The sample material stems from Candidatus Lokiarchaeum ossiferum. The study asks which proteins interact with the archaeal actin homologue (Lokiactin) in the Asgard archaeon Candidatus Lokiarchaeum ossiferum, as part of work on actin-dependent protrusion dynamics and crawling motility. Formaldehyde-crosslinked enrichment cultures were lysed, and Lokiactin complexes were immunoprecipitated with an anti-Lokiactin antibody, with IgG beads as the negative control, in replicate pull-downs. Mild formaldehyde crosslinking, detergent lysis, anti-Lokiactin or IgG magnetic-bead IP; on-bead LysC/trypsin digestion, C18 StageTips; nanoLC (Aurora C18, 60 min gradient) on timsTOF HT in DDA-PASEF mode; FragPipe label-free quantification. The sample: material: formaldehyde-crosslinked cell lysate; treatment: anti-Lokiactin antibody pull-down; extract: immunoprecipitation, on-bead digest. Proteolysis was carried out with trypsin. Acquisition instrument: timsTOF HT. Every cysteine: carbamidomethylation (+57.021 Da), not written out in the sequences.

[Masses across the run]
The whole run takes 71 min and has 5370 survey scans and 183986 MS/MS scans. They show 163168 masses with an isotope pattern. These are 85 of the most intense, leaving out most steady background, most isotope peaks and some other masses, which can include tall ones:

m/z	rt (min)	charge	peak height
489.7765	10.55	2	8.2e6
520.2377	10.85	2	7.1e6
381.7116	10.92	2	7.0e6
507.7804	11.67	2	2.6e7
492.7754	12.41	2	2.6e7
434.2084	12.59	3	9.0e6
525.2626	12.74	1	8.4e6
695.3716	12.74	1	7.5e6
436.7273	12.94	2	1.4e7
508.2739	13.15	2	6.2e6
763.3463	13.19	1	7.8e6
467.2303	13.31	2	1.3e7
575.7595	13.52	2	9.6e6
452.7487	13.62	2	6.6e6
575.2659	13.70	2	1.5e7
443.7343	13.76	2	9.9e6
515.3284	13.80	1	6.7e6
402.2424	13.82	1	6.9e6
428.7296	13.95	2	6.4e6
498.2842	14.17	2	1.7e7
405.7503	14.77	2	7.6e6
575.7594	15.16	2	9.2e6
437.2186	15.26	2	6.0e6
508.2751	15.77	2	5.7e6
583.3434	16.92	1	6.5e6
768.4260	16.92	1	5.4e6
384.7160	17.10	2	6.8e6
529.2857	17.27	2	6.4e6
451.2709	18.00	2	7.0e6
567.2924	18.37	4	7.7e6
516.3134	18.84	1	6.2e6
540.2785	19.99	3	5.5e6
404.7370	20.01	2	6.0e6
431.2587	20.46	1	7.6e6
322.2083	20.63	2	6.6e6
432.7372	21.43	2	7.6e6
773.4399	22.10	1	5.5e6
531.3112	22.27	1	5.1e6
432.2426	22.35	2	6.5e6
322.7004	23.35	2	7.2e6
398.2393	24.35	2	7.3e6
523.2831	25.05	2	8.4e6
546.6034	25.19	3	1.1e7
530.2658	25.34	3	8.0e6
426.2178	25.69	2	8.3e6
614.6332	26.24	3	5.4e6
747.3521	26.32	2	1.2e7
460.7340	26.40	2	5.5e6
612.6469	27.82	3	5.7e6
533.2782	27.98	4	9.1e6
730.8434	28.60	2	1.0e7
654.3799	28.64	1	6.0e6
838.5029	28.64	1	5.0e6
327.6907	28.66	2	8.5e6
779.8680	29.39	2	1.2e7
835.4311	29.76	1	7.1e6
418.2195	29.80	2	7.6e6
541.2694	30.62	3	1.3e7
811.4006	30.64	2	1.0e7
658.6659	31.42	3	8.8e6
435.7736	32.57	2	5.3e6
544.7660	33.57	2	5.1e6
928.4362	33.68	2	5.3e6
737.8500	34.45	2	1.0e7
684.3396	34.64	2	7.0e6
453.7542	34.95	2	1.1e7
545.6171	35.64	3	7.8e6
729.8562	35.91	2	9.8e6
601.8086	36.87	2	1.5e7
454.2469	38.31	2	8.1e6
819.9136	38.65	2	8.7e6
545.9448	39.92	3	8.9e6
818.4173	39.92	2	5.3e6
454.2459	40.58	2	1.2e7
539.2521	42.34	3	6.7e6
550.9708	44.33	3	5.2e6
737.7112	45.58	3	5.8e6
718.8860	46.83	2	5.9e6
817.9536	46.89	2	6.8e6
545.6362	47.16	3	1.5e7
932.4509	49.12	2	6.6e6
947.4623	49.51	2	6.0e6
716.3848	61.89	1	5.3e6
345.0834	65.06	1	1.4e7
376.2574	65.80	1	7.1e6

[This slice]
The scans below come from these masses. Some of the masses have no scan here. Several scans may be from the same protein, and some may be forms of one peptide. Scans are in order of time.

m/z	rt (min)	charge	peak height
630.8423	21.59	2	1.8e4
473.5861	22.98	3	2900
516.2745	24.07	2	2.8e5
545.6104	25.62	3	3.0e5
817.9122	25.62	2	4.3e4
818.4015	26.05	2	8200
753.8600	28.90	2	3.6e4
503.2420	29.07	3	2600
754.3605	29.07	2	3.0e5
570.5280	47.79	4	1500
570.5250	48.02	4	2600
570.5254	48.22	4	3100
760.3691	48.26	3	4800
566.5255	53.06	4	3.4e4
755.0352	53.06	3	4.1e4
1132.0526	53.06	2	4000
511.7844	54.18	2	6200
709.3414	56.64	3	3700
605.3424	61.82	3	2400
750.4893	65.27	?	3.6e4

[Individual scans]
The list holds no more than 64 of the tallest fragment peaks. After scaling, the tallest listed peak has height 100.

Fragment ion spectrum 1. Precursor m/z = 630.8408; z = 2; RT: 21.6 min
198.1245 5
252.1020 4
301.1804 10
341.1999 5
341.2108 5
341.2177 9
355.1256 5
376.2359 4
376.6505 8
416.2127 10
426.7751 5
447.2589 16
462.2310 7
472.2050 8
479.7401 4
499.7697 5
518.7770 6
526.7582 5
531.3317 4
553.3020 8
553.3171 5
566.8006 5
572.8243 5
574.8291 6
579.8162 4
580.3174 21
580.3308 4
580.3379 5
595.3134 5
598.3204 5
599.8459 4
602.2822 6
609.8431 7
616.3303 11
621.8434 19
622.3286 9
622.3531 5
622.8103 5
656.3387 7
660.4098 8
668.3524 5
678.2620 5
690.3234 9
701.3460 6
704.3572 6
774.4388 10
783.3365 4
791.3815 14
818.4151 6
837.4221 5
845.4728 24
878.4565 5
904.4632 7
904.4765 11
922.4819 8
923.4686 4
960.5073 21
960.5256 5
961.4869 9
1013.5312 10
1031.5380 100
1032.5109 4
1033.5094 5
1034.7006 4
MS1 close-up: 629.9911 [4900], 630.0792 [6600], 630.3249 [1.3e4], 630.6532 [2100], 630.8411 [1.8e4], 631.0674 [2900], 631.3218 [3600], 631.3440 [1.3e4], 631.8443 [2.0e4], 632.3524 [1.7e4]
Best match: TKADADVIAAGTK, very strong
Peak annotations: 447.2589 is y5+; 774.4388 is y8+; 845.4728 is y9+; 960.5073 is y10+; 1031.5380 is y11+; 580.3174 is y12++; 416.2127 is b4+; 602.2822 is b6+; 701.3460 is b7+; 1013.5312 is b11+; 621.8434 is precursor-H2O++; 622.3286 is precursor-NH3++

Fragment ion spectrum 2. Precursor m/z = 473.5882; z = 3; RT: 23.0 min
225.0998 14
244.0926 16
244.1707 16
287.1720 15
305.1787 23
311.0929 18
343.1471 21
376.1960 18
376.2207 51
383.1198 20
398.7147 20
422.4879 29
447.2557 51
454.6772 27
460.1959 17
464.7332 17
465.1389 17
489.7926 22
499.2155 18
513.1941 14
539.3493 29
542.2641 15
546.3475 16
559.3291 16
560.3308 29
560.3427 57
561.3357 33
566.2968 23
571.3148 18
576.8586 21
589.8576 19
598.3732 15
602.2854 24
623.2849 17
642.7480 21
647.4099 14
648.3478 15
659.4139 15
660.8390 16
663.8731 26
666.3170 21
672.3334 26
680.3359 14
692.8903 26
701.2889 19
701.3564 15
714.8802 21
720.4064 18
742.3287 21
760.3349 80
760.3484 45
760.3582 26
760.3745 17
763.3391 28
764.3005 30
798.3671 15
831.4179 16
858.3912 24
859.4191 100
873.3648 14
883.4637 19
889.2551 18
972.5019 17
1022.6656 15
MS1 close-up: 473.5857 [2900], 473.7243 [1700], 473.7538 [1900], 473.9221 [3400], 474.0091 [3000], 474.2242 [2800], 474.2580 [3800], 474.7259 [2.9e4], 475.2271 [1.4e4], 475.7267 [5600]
Relative to scan 1, the neutral mass is about 158.08 Da heavier. Shared peaks include that scan's y5+. Shifted by that mass: that scan's b6+ to 760.3484 (b8+ here), b7+ to 859.4191 (b9+ here).
Best match: SATKADADVIAAGTK, strong
Peak annotations: 376.2207 is y4+; 447.2557 is y5+; 560.3427 is y6+; 659.4139 is y7+; 760.3484 is b8+; 859.4191 is b9+; 972.5019 is b10+; 287.1720 is y3-H2O+; 571.3148 is y12-H2O++; 831.4179 is a9+

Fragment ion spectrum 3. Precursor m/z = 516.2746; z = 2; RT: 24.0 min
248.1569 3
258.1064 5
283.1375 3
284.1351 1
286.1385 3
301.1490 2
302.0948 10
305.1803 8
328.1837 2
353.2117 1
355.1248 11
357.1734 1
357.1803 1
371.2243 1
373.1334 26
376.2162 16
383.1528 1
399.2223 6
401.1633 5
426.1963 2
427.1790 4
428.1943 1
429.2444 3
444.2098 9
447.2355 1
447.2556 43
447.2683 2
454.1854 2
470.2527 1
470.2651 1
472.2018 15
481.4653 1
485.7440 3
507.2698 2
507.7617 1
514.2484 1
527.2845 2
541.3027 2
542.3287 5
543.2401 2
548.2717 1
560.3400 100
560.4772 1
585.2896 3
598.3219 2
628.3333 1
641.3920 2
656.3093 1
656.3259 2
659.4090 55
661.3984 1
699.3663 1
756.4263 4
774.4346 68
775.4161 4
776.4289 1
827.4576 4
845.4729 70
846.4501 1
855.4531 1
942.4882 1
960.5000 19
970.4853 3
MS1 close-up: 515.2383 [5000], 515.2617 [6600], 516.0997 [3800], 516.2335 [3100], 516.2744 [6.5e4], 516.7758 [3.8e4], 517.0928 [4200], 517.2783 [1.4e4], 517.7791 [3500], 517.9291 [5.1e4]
Against scan 1, this peptide measures about 229.13 Da lighter. The peaks in common include that scan's y5+, y8+, y9+ and y10+. Moved by the same mass: that scan's b7+ to 472.2018 (b5+ here).
Best match: ADADVIAAGTK, very strong
Peak annotations: 248.1569 is y2+; 305.1803 is y3+; 376.2162 is y4+; 447.2556 is y5+; 560.3400 is y6+; 659.4090 is y7+; 774.4346 is y8+; 845.4729 is y9+; 960.5000 is y10+; 258.1064 is b3+; 373.1334 is b4+; 472.2018 is b5+; 585.2896 is b6+; 656.3259 is b7+; 429.2444 is y5-H2O+; 542.3287 is y6-H2O+; 641.3920 is y7-H2O+; 756.4263 is y8-H2O+; 827.4576 is y9-H2O+; 942.4882 is y10-H2O+; 355.1248 is b4-H2O+; 454.1854 is b5-H2O+; 444.2098 is a5+; 628.3333 is a7+; 507.2698 is precursor-H2O++; 507.7617 is precursor-NH3++; 286.1385 is int ADV; 301.1490 is int AAGT; 328.1837 is int DVI; 399.2223 is int ADVI; 401.1633 is int DADV

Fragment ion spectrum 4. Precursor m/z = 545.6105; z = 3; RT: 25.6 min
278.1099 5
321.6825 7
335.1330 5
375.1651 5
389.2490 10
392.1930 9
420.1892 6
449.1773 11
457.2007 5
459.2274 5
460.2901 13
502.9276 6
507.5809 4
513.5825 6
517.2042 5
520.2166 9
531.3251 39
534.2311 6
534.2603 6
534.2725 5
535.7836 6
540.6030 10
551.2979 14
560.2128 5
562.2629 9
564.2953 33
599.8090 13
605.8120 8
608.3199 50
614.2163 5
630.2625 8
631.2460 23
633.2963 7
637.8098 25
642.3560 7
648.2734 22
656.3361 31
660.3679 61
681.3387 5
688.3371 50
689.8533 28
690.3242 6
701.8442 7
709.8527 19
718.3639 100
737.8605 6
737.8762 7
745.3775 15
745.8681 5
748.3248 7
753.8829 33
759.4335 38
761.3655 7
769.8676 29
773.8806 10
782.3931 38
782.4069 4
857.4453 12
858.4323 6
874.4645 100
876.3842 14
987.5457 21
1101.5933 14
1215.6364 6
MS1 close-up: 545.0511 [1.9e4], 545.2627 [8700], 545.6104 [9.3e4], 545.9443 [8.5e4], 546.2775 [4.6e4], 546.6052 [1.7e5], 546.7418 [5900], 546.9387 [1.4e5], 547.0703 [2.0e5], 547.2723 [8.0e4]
Best match: AGAGYNNIDVEAANKK, very strong
Peak annotations: 389.2490 is y3+; 460.2901 is y4+; 531.3251 is y5+; 660.3679 is y6+; 759.4335 is y7+; 874.4645 is y8+; 987.5457 is y9+; 1101.5933 is y10+; 551.2979 is y10++; 1215.6364 is y11+; 608.3199 is y11++; 689.8533 is y12++; 718.3639 is y13++; 753.8829 is y14++; 502.9276 is y14+++; 782.3931 is y15++; 420.1892 is b5+; 534.2311 is b6+; 648.2734 is b7+; 761.3655 is b8+; 876.3842 is b9+; 642.3560 is y6-H2O+; 321.6825 is y6-H2O++; 857.4453 is y8-NH3+; 599.8090 is y11-NH3++; 681.3387 is y12-NH3++; 709.8527 is y13-NH3++; 745.3775 is y14-NH3++; 773.8806 is y15-NH3++; 517.2042 is b6-NH3+; 630.2625 is b7-H2O+; 631.2460 is b7-NH3+; 392.1930 is a5+; 335.1330 is int GYN; 449.1773 is int GYNN

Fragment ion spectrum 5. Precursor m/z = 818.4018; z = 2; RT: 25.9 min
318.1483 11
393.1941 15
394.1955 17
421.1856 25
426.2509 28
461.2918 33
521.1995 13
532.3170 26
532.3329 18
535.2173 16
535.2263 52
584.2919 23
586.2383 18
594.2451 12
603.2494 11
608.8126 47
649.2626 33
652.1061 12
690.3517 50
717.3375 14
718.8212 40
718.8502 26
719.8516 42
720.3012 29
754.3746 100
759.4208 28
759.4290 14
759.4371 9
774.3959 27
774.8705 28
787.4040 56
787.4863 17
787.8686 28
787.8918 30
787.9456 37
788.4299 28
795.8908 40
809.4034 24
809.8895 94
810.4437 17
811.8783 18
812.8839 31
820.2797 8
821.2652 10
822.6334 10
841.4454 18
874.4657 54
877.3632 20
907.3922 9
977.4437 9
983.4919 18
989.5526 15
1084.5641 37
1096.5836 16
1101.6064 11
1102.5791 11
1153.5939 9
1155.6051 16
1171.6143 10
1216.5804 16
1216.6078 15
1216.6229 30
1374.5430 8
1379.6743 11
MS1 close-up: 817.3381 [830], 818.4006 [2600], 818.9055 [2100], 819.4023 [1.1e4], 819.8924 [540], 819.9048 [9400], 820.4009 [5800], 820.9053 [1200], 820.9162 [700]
Against scan 4, this peptide measures about 0.98 Da heavier. The peaks in common include that scan's y7+, y8+ and y10+. Shifted by that mass, divided by the ion's charge: that scan's b6+ to 535.2173, b7+ to 649.2626, b9+ to 877.3632, y11+ to 1216.6229, y11++ to 608.8126.
Best match: AGAGYN(+0.98)NIDVEAANKK, strong
Peak annotations: 759.4371 is y7+; 874.4657 is y8+; 1101.6064 is y10+; 1216.6229 is y11+; 608.8126 is y11++; 1379.6743 is y12+; 690.3517 is y12++; 718.8502 is y13++; 754.3746 is y14++; 535.2173 is b6+; 649.2626 is b7+; 877.3632 is b9+; 1084.5641 is y10-NH3+; 809.4034 is precursor-H2O++; 809.8895 is precursor-NH3++

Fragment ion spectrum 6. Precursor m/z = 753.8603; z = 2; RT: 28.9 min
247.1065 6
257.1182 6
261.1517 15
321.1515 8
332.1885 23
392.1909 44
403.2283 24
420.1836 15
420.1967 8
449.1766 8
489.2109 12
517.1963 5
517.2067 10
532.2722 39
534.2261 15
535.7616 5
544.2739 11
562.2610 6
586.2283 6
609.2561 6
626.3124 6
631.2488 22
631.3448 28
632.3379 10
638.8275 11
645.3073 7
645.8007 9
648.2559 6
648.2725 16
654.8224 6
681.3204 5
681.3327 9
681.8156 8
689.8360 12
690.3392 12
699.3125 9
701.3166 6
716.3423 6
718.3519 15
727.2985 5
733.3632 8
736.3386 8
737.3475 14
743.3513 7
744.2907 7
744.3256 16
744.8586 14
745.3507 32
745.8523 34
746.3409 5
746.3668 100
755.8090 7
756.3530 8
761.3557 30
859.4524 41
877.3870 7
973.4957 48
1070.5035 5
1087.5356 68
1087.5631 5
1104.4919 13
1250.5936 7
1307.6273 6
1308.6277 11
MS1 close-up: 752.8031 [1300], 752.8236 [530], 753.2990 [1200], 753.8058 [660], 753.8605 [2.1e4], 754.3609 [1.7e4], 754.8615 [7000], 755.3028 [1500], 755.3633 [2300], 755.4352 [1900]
Compared with scan 4, this peptide measures about 128.10 Da lighter. Shared peaks include scan 4's b5+, b6+, b7+ and b8+. Shifted by that mass: scan 4's y3+ to 261.1517 (y2+ here), y4+ to 332.1885 (y3+ here), y5+ to 403.2283 (y4+ here), y6+ to 532.2722 (y5+ here), y7+ to 631.3448 (y6+ here).
Best match: AGAGYNNIDVEAANK, very strong
Peak annotations: 261.1517 is y2+; 332.1885 is y3+; 403.2283 is y4+; 532.2722 is y5+; 631.3448 is y6+; 746.3668 is y7+; 859.4524 is y8+; 973.4957 is y9+; 1087.5356 is y10+; 544.2739 is y10++; 1250.5936 is y11+; 1307.6273 is y12+; 689.8360 is y13++; 718.3519 is y14++; 420.1836 is b5+; 534.2261 is b6+; 648.2725 is b7+; 761.3557 is b8+; 1104.4919 is b11+; 1070.5035 is y10-NH3+; 535.7616 is y10-NH3++; 645.3073 is y12-H2O++; 645.8007 is y12-NH3++; 681.3204 is y13-NH3++; 517.2067 is b6-NH3+; 631.2488 is b7-NH3+; 743.3513 is b8-H2O+; 744.3256 is b8-NH3+; 392.1909 is a5+; 733.3632 is a8+; 744.8586 is precursor-H2O++; 745.3507 is precursor-NH3++; 449.1766 is int GYNN; 690.3392 is y13++ isotope; 745.8523 is precursor-NH3++ isotope

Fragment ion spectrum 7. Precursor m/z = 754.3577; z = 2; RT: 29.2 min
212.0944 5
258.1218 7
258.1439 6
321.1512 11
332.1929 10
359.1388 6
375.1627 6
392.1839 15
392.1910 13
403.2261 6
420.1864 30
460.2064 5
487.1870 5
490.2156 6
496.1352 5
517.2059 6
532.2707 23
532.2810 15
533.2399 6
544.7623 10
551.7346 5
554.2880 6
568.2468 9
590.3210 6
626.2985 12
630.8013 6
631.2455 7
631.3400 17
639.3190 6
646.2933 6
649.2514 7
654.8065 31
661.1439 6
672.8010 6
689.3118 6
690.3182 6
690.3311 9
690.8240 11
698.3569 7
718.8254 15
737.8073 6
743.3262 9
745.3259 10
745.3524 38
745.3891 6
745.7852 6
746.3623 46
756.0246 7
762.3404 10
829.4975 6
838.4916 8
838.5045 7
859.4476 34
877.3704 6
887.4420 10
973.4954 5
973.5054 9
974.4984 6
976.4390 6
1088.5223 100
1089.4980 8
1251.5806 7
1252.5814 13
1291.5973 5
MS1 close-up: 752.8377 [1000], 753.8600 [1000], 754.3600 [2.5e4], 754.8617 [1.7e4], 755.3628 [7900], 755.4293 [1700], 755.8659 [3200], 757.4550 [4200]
Against scan 6, the neutral mass is about 0.99 Da heavier. Shared peaks include that scan's b5+, y3+, y4+, y5+, y6+, y7+, y8+ and y9+. Moved by the same mass, divided by the ion's charge: that scan's b7+ to 649.2514, b8+ to 762.3404, y10+ to 1088.5223, y10++ to 544.7623, y11+ to 1251.5806.
Best match: AGAGYN(+0.98)NIDVEAANK, strong or AGAGYNN(+0.98)IDVEAANK, very weak
The peaks do not settle the modification site.
Peak annotations for the first candidate: 332.1929 is y3+; 403.2261 is y4+; 532.2707 is y5+; 631.3400 is y6+; 746.3623 is y7+; 859.4476 is y8+; 973.4954 is y9+; 1088.5223 is y10+; 544.7623 is y10++; 1251.5806 is y11+; 626.2985 is y11++; 654.8065 is y12++; 690.3311 is y13++; 718.8254 is y14++; 420.1864 is b5+; 649.2514 is b7+; 762.3404 is b8+; 877.3704 is b9+; 976.4390 is b10+; 1291.5973 is y12-NH3+; 646.2933 is y12-NH3++; 517.2059 is b6-H2O+; 631.2455 is b7-H2O+; 745.3259 is b8-NH3+; 392.1910 is a5+; 745.3524 is precursor-H2O++; 974.4984 is y9+ isotope

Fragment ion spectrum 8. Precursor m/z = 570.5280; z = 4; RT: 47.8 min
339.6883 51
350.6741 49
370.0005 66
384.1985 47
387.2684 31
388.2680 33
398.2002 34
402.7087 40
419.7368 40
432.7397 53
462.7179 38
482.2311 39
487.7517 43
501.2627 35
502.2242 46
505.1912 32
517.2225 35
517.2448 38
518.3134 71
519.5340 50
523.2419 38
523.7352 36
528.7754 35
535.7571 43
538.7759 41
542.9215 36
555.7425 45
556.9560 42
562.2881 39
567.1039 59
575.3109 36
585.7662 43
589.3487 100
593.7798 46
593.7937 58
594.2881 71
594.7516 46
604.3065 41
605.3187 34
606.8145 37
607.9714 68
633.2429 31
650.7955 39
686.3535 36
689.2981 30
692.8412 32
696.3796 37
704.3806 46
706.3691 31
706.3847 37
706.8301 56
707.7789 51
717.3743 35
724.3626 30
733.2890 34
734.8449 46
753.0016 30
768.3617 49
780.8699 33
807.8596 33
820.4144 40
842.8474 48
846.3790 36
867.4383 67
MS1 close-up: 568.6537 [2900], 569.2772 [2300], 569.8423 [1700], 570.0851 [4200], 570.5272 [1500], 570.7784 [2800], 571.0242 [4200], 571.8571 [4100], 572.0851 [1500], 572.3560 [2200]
Best match: HTKDELIAMM(+15.99)PEYDAMIVR, weak or HTKDELIAM(+15.99)MPEYDAMIVR, weak
The peaks do not settle the modification site.
Peak annotations for the first candidate: 387.2684 is y3+; 518.3134 is y4+; 589.3487 is y5+; 704.3806 is y6+; 867.4383 is y7+; 482.2311 is b4+; 724.3626 is b6+; 593.7798 is b10++; 706.8301 is b12++; 686.3535 is y6-H2O+; 820.4144 is b7-NH3+; 505.1912 is int PEYD

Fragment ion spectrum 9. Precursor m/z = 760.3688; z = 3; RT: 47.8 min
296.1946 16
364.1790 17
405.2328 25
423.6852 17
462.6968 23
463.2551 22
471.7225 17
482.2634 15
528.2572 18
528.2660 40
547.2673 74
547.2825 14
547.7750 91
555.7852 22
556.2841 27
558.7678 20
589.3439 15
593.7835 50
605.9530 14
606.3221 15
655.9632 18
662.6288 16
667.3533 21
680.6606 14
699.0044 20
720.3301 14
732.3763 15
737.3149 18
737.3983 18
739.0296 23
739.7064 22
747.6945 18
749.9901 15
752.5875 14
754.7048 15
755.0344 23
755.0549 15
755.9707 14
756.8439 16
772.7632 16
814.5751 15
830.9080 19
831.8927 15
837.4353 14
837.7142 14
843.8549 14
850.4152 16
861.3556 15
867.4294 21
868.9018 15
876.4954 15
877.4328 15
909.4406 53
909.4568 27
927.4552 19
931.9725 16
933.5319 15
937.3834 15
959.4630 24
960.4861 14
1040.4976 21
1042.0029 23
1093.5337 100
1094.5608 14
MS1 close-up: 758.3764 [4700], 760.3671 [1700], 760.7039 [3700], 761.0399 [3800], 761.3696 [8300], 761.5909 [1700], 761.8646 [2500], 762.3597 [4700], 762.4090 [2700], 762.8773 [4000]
Best match: HTKDELIAM(+15.99)MPEYDAMIVR, strong or HTKDELIAMM(+15.99)PEYDAMIVR, very weak
The peaks do not settle the modification site.
Peak annotations for the first candidate: 589.3439 is y5+; 867.4294 is y7+; 1093.5337 is y9+; 547.2673 is y9++; 837.4353 is b7+; 528.2660 is b9++; 593.7835 is b10++; 850.4152 is y7-NH3+; 739.0296 is precursor-CH4SO+++; 754.7048 is precursor-NH3+++; 755.0344 is precursor-NH3+++ isotope

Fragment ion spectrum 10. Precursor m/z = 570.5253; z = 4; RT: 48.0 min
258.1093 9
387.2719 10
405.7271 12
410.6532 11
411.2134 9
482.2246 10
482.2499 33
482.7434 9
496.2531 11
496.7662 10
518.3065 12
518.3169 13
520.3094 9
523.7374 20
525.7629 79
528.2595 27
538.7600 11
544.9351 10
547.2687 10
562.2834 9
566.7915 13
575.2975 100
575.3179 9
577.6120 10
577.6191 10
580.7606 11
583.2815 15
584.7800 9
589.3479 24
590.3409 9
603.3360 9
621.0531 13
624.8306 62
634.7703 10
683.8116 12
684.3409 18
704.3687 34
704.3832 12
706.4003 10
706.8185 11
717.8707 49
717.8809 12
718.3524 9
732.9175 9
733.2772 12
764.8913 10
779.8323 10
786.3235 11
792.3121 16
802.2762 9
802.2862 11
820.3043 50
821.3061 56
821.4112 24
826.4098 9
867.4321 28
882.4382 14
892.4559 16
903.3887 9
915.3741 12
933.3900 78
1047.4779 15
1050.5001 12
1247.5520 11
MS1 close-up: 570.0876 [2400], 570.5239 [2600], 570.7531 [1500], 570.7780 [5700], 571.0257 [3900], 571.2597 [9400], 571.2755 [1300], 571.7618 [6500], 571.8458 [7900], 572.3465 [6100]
Same neutral mass as scan 9, at another charge and at about the same time. Shared peaks include that scan's b9++, y5+, y7+ and y9++.
Best match: HTKDELIAM(+15.99)MPEYDAMIVR, strong or HTKDELIAMM(+15.99)PEYDAMIVR, very weak
The peaks do not settle the modification site.
Peak annotations for the first candidate: 387.2719 is y3+; 518.3169 is y4+; 589.3479 is y5+; 704.3832 is y6+; 867.4321 is y7+; 547.2687 is y9++; 528.2595 is b9++; 706.8185 is b12++; 538.7600 is y9-NH3++; 826.4098 is y14-NH3++; 584.7800 is b10-H2O++

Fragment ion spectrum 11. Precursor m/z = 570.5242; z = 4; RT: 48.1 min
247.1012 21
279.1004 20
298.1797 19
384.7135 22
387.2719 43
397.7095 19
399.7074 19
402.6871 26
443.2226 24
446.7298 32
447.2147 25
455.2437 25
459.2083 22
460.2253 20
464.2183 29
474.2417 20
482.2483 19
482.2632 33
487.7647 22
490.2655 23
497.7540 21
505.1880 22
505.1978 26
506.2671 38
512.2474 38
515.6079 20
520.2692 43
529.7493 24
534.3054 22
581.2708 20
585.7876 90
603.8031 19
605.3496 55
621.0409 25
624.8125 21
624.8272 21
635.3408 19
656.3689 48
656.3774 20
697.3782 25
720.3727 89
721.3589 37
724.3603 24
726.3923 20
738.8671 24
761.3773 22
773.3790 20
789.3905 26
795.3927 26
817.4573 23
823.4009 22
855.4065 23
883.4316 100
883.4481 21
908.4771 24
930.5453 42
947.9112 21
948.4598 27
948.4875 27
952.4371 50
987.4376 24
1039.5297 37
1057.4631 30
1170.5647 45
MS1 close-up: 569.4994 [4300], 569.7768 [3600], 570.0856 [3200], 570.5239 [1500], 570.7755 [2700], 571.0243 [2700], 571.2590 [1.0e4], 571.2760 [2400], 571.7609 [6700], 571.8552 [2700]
Best match: HTKDELIAMMPEYDAM(+15.99)IVR, very strong
Peak annotations: 387.2719 is y3+; 534.3054 is y4+; 605.3496 is y5+; 720.3727 is y6+; 883.4316 is y7+; 724.3603 is b6+; 908.4771 is b8+; 1039.5297 is b9+; 520.2692 is b9++; 1170.5647 is b10+; 585.7876 is b10++; 656.3774 is y6-CH4SO+; 464.2183 is b4-H2O+

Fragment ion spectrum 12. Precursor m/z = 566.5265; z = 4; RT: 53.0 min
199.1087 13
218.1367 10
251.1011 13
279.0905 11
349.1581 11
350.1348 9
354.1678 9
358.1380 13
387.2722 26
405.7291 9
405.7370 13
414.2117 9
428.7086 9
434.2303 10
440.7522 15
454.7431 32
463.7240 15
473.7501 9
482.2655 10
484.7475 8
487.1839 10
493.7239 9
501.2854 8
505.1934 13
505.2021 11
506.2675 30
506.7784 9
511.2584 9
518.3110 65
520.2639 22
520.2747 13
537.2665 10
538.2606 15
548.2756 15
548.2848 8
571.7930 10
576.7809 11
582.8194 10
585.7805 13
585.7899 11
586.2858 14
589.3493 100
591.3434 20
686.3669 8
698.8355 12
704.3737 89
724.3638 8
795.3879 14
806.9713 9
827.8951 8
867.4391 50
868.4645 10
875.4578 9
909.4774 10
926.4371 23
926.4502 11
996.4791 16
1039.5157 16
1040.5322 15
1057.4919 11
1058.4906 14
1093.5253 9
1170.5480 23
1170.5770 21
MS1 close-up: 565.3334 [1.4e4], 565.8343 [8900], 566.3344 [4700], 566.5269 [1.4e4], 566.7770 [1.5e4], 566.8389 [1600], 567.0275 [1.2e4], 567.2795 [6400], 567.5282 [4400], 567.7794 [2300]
Against scan 11, this peptide measures about 15.99 Da lighter. The peaks in common include scan 11's b6+, b9+, b9++, b10+, b10++ and y3+. Shifted by that mass: scan 11's y4+ to 518.3110, y5+ to 589.3493, y6+ to 704.3737, y7+ to 867.4391.
Best match: HTKDELIAMMPEYDAMIVR, very strong
Peak annotations: 387.2722 is y3+; 518.3110 is y4+; 589.3493 is y5+; 704.3737 is y6+; 867.4391 is y7+; 434.2303 is y7++; 996.4791 is y8+; 1093.5253 is y9+; 724.3638 is b6+; 454.7431 is b8++; 1039.5157 is b9+; 520.2639 is b9++; 1170.5770 is b10+; 585.7899 is b10++; 698.8355 is b12++; 501.2854 is y4-NH3+; 686.3669 is y6-H2O+; 538.2606 is y9-H2O++; 354.1678 is b6-NH3++; 511.2584 is b9-H2O++; 576.7809 is b10-H2O++; 350.1348 is int YDA; 505.1934 is int PEYD

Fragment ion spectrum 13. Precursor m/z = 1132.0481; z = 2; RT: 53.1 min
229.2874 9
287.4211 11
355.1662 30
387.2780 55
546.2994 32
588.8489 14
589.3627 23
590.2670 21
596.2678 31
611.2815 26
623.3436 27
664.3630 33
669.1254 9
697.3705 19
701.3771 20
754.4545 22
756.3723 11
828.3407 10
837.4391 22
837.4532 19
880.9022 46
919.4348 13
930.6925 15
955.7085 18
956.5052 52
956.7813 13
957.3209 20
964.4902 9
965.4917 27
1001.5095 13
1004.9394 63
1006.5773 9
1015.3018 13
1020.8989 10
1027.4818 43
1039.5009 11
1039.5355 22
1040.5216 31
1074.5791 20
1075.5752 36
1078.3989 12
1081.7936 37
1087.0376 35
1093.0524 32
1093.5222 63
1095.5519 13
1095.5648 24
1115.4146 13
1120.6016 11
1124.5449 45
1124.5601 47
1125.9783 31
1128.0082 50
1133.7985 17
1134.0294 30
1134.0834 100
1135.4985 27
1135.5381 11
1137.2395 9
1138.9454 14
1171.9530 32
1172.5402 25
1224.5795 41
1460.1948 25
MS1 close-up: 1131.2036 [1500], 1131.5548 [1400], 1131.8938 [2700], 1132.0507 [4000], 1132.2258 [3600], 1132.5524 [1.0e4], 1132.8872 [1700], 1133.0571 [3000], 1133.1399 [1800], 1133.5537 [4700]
Same neutral mass as scan 12, at another charge and at about the same time. Shared peaks include scan 12's b9+, y3+, y5+ and y9+.
Best match: HTKDELIAMMPEYDAMIVR, strong
Peak annotations: 387.2780 is y3+; 589.3627 is y5+; 1093.5222 is y9+; 1224.5795 is y10+; 611.2815 is b5+; 837.4532 is b7+; 1039.5355 is b9+

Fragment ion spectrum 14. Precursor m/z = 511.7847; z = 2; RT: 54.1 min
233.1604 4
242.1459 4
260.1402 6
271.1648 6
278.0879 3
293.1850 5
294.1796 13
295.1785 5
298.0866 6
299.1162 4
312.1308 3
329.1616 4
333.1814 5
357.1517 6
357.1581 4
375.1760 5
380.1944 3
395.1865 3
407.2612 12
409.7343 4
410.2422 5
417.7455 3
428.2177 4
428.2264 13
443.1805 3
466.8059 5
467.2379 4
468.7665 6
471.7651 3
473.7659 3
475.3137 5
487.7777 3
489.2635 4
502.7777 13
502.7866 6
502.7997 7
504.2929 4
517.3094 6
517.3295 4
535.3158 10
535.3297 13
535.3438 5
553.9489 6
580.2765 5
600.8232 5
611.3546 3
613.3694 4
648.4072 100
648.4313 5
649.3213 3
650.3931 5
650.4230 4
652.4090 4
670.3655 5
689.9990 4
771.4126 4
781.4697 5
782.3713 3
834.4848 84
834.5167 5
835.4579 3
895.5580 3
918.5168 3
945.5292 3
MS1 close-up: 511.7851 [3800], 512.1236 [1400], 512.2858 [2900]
Best match: STWIQLFK, very strong
Peak annotations: 294.1796 is y2+; 407.2612 is y3+; 535.3297 is y4+; 648.4072 is y5+; 834.4848 is y6+; 417.7455 is y6++; 517.3094 is y4-H2O+; 918.5168 is y7-NH3+; 357.1581 is b3-H2O+; 502.7777 is precursor-H2O++; 428.2264 is int WIQ

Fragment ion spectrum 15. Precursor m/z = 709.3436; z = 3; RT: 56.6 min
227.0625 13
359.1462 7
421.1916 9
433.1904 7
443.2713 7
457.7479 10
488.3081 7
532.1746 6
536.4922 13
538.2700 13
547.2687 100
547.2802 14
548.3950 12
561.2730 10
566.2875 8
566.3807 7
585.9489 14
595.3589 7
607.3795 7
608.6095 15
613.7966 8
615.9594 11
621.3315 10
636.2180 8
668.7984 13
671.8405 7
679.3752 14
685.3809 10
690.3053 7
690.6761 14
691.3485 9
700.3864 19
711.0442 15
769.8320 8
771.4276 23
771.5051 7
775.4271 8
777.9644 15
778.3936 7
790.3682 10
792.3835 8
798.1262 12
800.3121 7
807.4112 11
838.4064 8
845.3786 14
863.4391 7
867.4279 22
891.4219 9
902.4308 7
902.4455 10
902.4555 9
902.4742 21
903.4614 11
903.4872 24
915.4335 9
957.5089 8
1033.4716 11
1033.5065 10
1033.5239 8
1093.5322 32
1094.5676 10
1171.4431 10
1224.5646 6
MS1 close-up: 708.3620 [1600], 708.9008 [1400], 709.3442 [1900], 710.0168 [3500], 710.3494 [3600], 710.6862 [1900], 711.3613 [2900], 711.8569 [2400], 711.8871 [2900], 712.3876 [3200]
Relative to scan 12, the neutral mass is about 137.07 Da lighter. The peaks in common include that scan's y7+ and y9+. Shifted by that mass: that scan's b10+ to 1033.5065 (b9+ here).
Best match: TKDELIAMMPEYDAMIVR, moderate
Peak annotations: 867.4279 is y7+; 1093.5322 is y9+; 547.2687 is y9++; 1224.5646 is y10+; 891.4219 is y15++; 700.3864 is b6+; 771.4276 is b7+; 902.4742 is b8+; 1033.5065 is b9+; 538.2700 is y9-H2O++

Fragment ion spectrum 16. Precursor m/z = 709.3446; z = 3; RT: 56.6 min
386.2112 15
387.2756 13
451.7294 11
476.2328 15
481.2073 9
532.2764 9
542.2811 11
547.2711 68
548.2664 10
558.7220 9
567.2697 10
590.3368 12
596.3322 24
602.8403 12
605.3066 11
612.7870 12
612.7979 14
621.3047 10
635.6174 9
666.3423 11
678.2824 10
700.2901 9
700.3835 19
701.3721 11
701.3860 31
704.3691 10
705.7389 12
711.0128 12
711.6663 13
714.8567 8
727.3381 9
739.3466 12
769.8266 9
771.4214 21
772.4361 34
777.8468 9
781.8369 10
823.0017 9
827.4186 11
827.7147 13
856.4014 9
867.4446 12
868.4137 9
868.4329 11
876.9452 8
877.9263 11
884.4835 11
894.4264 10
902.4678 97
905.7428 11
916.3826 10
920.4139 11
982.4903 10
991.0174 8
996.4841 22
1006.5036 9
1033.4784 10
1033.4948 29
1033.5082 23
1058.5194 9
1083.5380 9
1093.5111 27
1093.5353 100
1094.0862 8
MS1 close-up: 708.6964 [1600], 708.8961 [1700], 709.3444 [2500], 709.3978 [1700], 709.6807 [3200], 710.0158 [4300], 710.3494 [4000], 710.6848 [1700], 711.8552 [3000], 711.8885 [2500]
Relative to scan 12, the neutral mass is about 137.06 Da lighter. Shared peaks include scan 12's y3+, y6+, y7+, y8+ and y9+. Shifted by that mass, divided by the ion's charge: that scan's b8++ to 386.2112 (b7++ here), b9+ to 902.4678 (b8+ here), b9++ to 451.7294 (b8++ here), b10+ to 1033.5082 (b9+ here).
Best match: TKDELIAMMPEYDAMIVR, strong
Peak annotations: 387.2756 is y3+; 704.3691 is y6+; 867.4446 is y7+; 996.4841 is y8+; 1093.5353 is y9+; 547.2711 is y9++; 612.7870 is y10++; 700.3835 is b6+; 771.4214 is b7+; 386.2112 is b7++; 902.4678 is b8+; 451.7294 is b8++; 1033.5082 is b9+; 621.3047 is b11-H2O++

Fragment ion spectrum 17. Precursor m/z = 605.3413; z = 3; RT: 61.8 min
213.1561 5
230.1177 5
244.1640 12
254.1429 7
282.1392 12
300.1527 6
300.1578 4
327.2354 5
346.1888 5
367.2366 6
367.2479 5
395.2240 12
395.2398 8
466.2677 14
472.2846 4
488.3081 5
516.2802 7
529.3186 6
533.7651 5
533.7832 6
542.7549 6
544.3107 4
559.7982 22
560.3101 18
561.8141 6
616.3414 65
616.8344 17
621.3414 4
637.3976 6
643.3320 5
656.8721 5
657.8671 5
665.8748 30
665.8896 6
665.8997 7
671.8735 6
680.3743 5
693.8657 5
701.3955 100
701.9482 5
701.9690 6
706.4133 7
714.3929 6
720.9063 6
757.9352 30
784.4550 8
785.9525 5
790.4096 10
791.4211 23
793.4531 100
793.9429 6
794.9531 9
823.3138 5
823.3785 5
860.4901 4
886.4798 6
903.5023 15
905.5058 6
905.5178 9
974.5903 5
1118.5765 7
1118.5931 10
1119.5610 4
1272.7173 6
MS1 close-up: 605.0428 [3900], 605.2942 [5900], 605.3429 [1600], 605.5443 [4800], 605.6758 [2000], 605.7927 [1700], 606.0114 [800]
Best match: EVALAVISQIFNREPK, very strong
Peak annotations: 244.1640 is y2+; 790.4096 is y6+; 903.5023 is y7+; 516.2802 is y8++; 1118.5931 is y9+; 559.7982 is y9++; 616.3414 is y10++; 665.8748 is y11++; 701.3955 is y12++; 757.9352 is y13++; 793.4531 is y14++; 300.1578 is b3+; 886.4798 is y7-NH3+; 656.8721 is y11-H2O++; 784.4550 is y14-H2O++; 282.1392 is b3-H2O+; 395.2240 is b4-H2O+; 466.2677 is b5-H2O+

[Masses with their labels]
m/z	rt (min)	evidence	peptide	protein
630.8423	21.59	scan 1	TKADADVIAAGTK	Glyoxylate reductase (A0ABY6HQJ2)
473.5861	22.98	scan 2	SATKADADVIAAGTK	Glyoxylate reductase (A0ABY6HQJ2)
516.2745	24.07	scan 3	ADADVIAAGTK	Glyoxylate reductase (A0ABY6HQJ2)
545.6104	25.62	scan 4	AGAGYNNIDVEAANKK	Glyoxylate reductase (A0ABY6HQJ2)
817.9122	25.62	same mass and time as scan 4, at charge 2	AGAGYNNIDVEAANKK	Glyoxylate reductase (A0ABY6HQJ2)
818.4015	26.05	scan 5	AGAGYN(+0.98)NIDVEAANKK	Glyoxylate reductase (A0ABY6HQJ2)
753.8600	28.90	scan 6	AGAGYNNIDVEAANK	Glyoxylate reductase (A0ABY6HQJ2)
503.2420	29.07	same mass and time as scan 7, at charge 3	AGAGYN(+0.98)NIDVEAANK (site uncertain)	Glyoxylate reductase (A0ABY6HQJ2)
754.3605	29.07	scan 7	AGAGYN(+0.98)NIDVEAANK (site uncertain)	Glyoxylate reductase (A0ABY6HQJ2)
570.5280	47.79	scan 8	HTKDELIAMM(+15.99)PEYDAMIVR (site uncertain)	Glyoxylate reductase (A0ABY6HQJ2)
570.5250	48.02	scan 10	HTKDELIAM(+15.99)MPEYDAMIVR (site uncertain)	Glyoxylate reductase (A0ABY6HQJ2)
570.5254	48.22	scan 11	HTKDELIAMMPEYDAM(+15.99)IVR	Glyoxylate reductase (A0ABY6HQJ2)
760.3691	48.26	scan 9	HTKDELIAM(+15.99)MPEYDAMIVR (site uncertain)	Glyoxylate reductase (A0ABY6HQJ2)
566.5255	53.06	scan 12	HTKDELIAMMPEYDAMIVR	Glyoxylate reductase (A0ABY6HQJ2)
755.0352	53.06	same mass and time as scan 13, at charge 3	HTKDELIAMMPEYDAMIVR	Glyoxylate reductase (A0ABY6HQJ2)
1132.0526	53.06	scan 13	HTKDELIAMMPEYDAMIVR	Glyoxylate reductase (A0ABY6HQJ2)
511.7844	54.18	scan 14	STWIQLFK	C2H2-type domain-containing protein (A0ABY6HYD7)
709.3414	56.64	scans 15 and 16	TKDELIAMMPEYDAMIVR	Glyoxylate reductase (A0ABY6HQJ2)
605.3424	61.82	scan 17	EVALAVISQIFNREPK	C2H2-type domain-containing protein (A0ABY6HYD7)
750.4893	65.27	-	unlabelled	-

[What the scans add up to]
- Scans 1, 2, 3, 4, 5, 6, 7, 8, 9, 10, 11, 12, 13 and 16: 7 peptides of Glyoxylate reductase (NEF87_002044, A0ABY6HQJ2). These scans cover residues 35-68 and 75-90 of its 325 residues. Scan 15 may belong here too.
- Scans 14 and 17: 2 peptides of C2H2-type domain-containing protein (NEF87_004810, A0ABY6HYD7). These scans cover residues 35-42 and 52-67 of its 79 residues.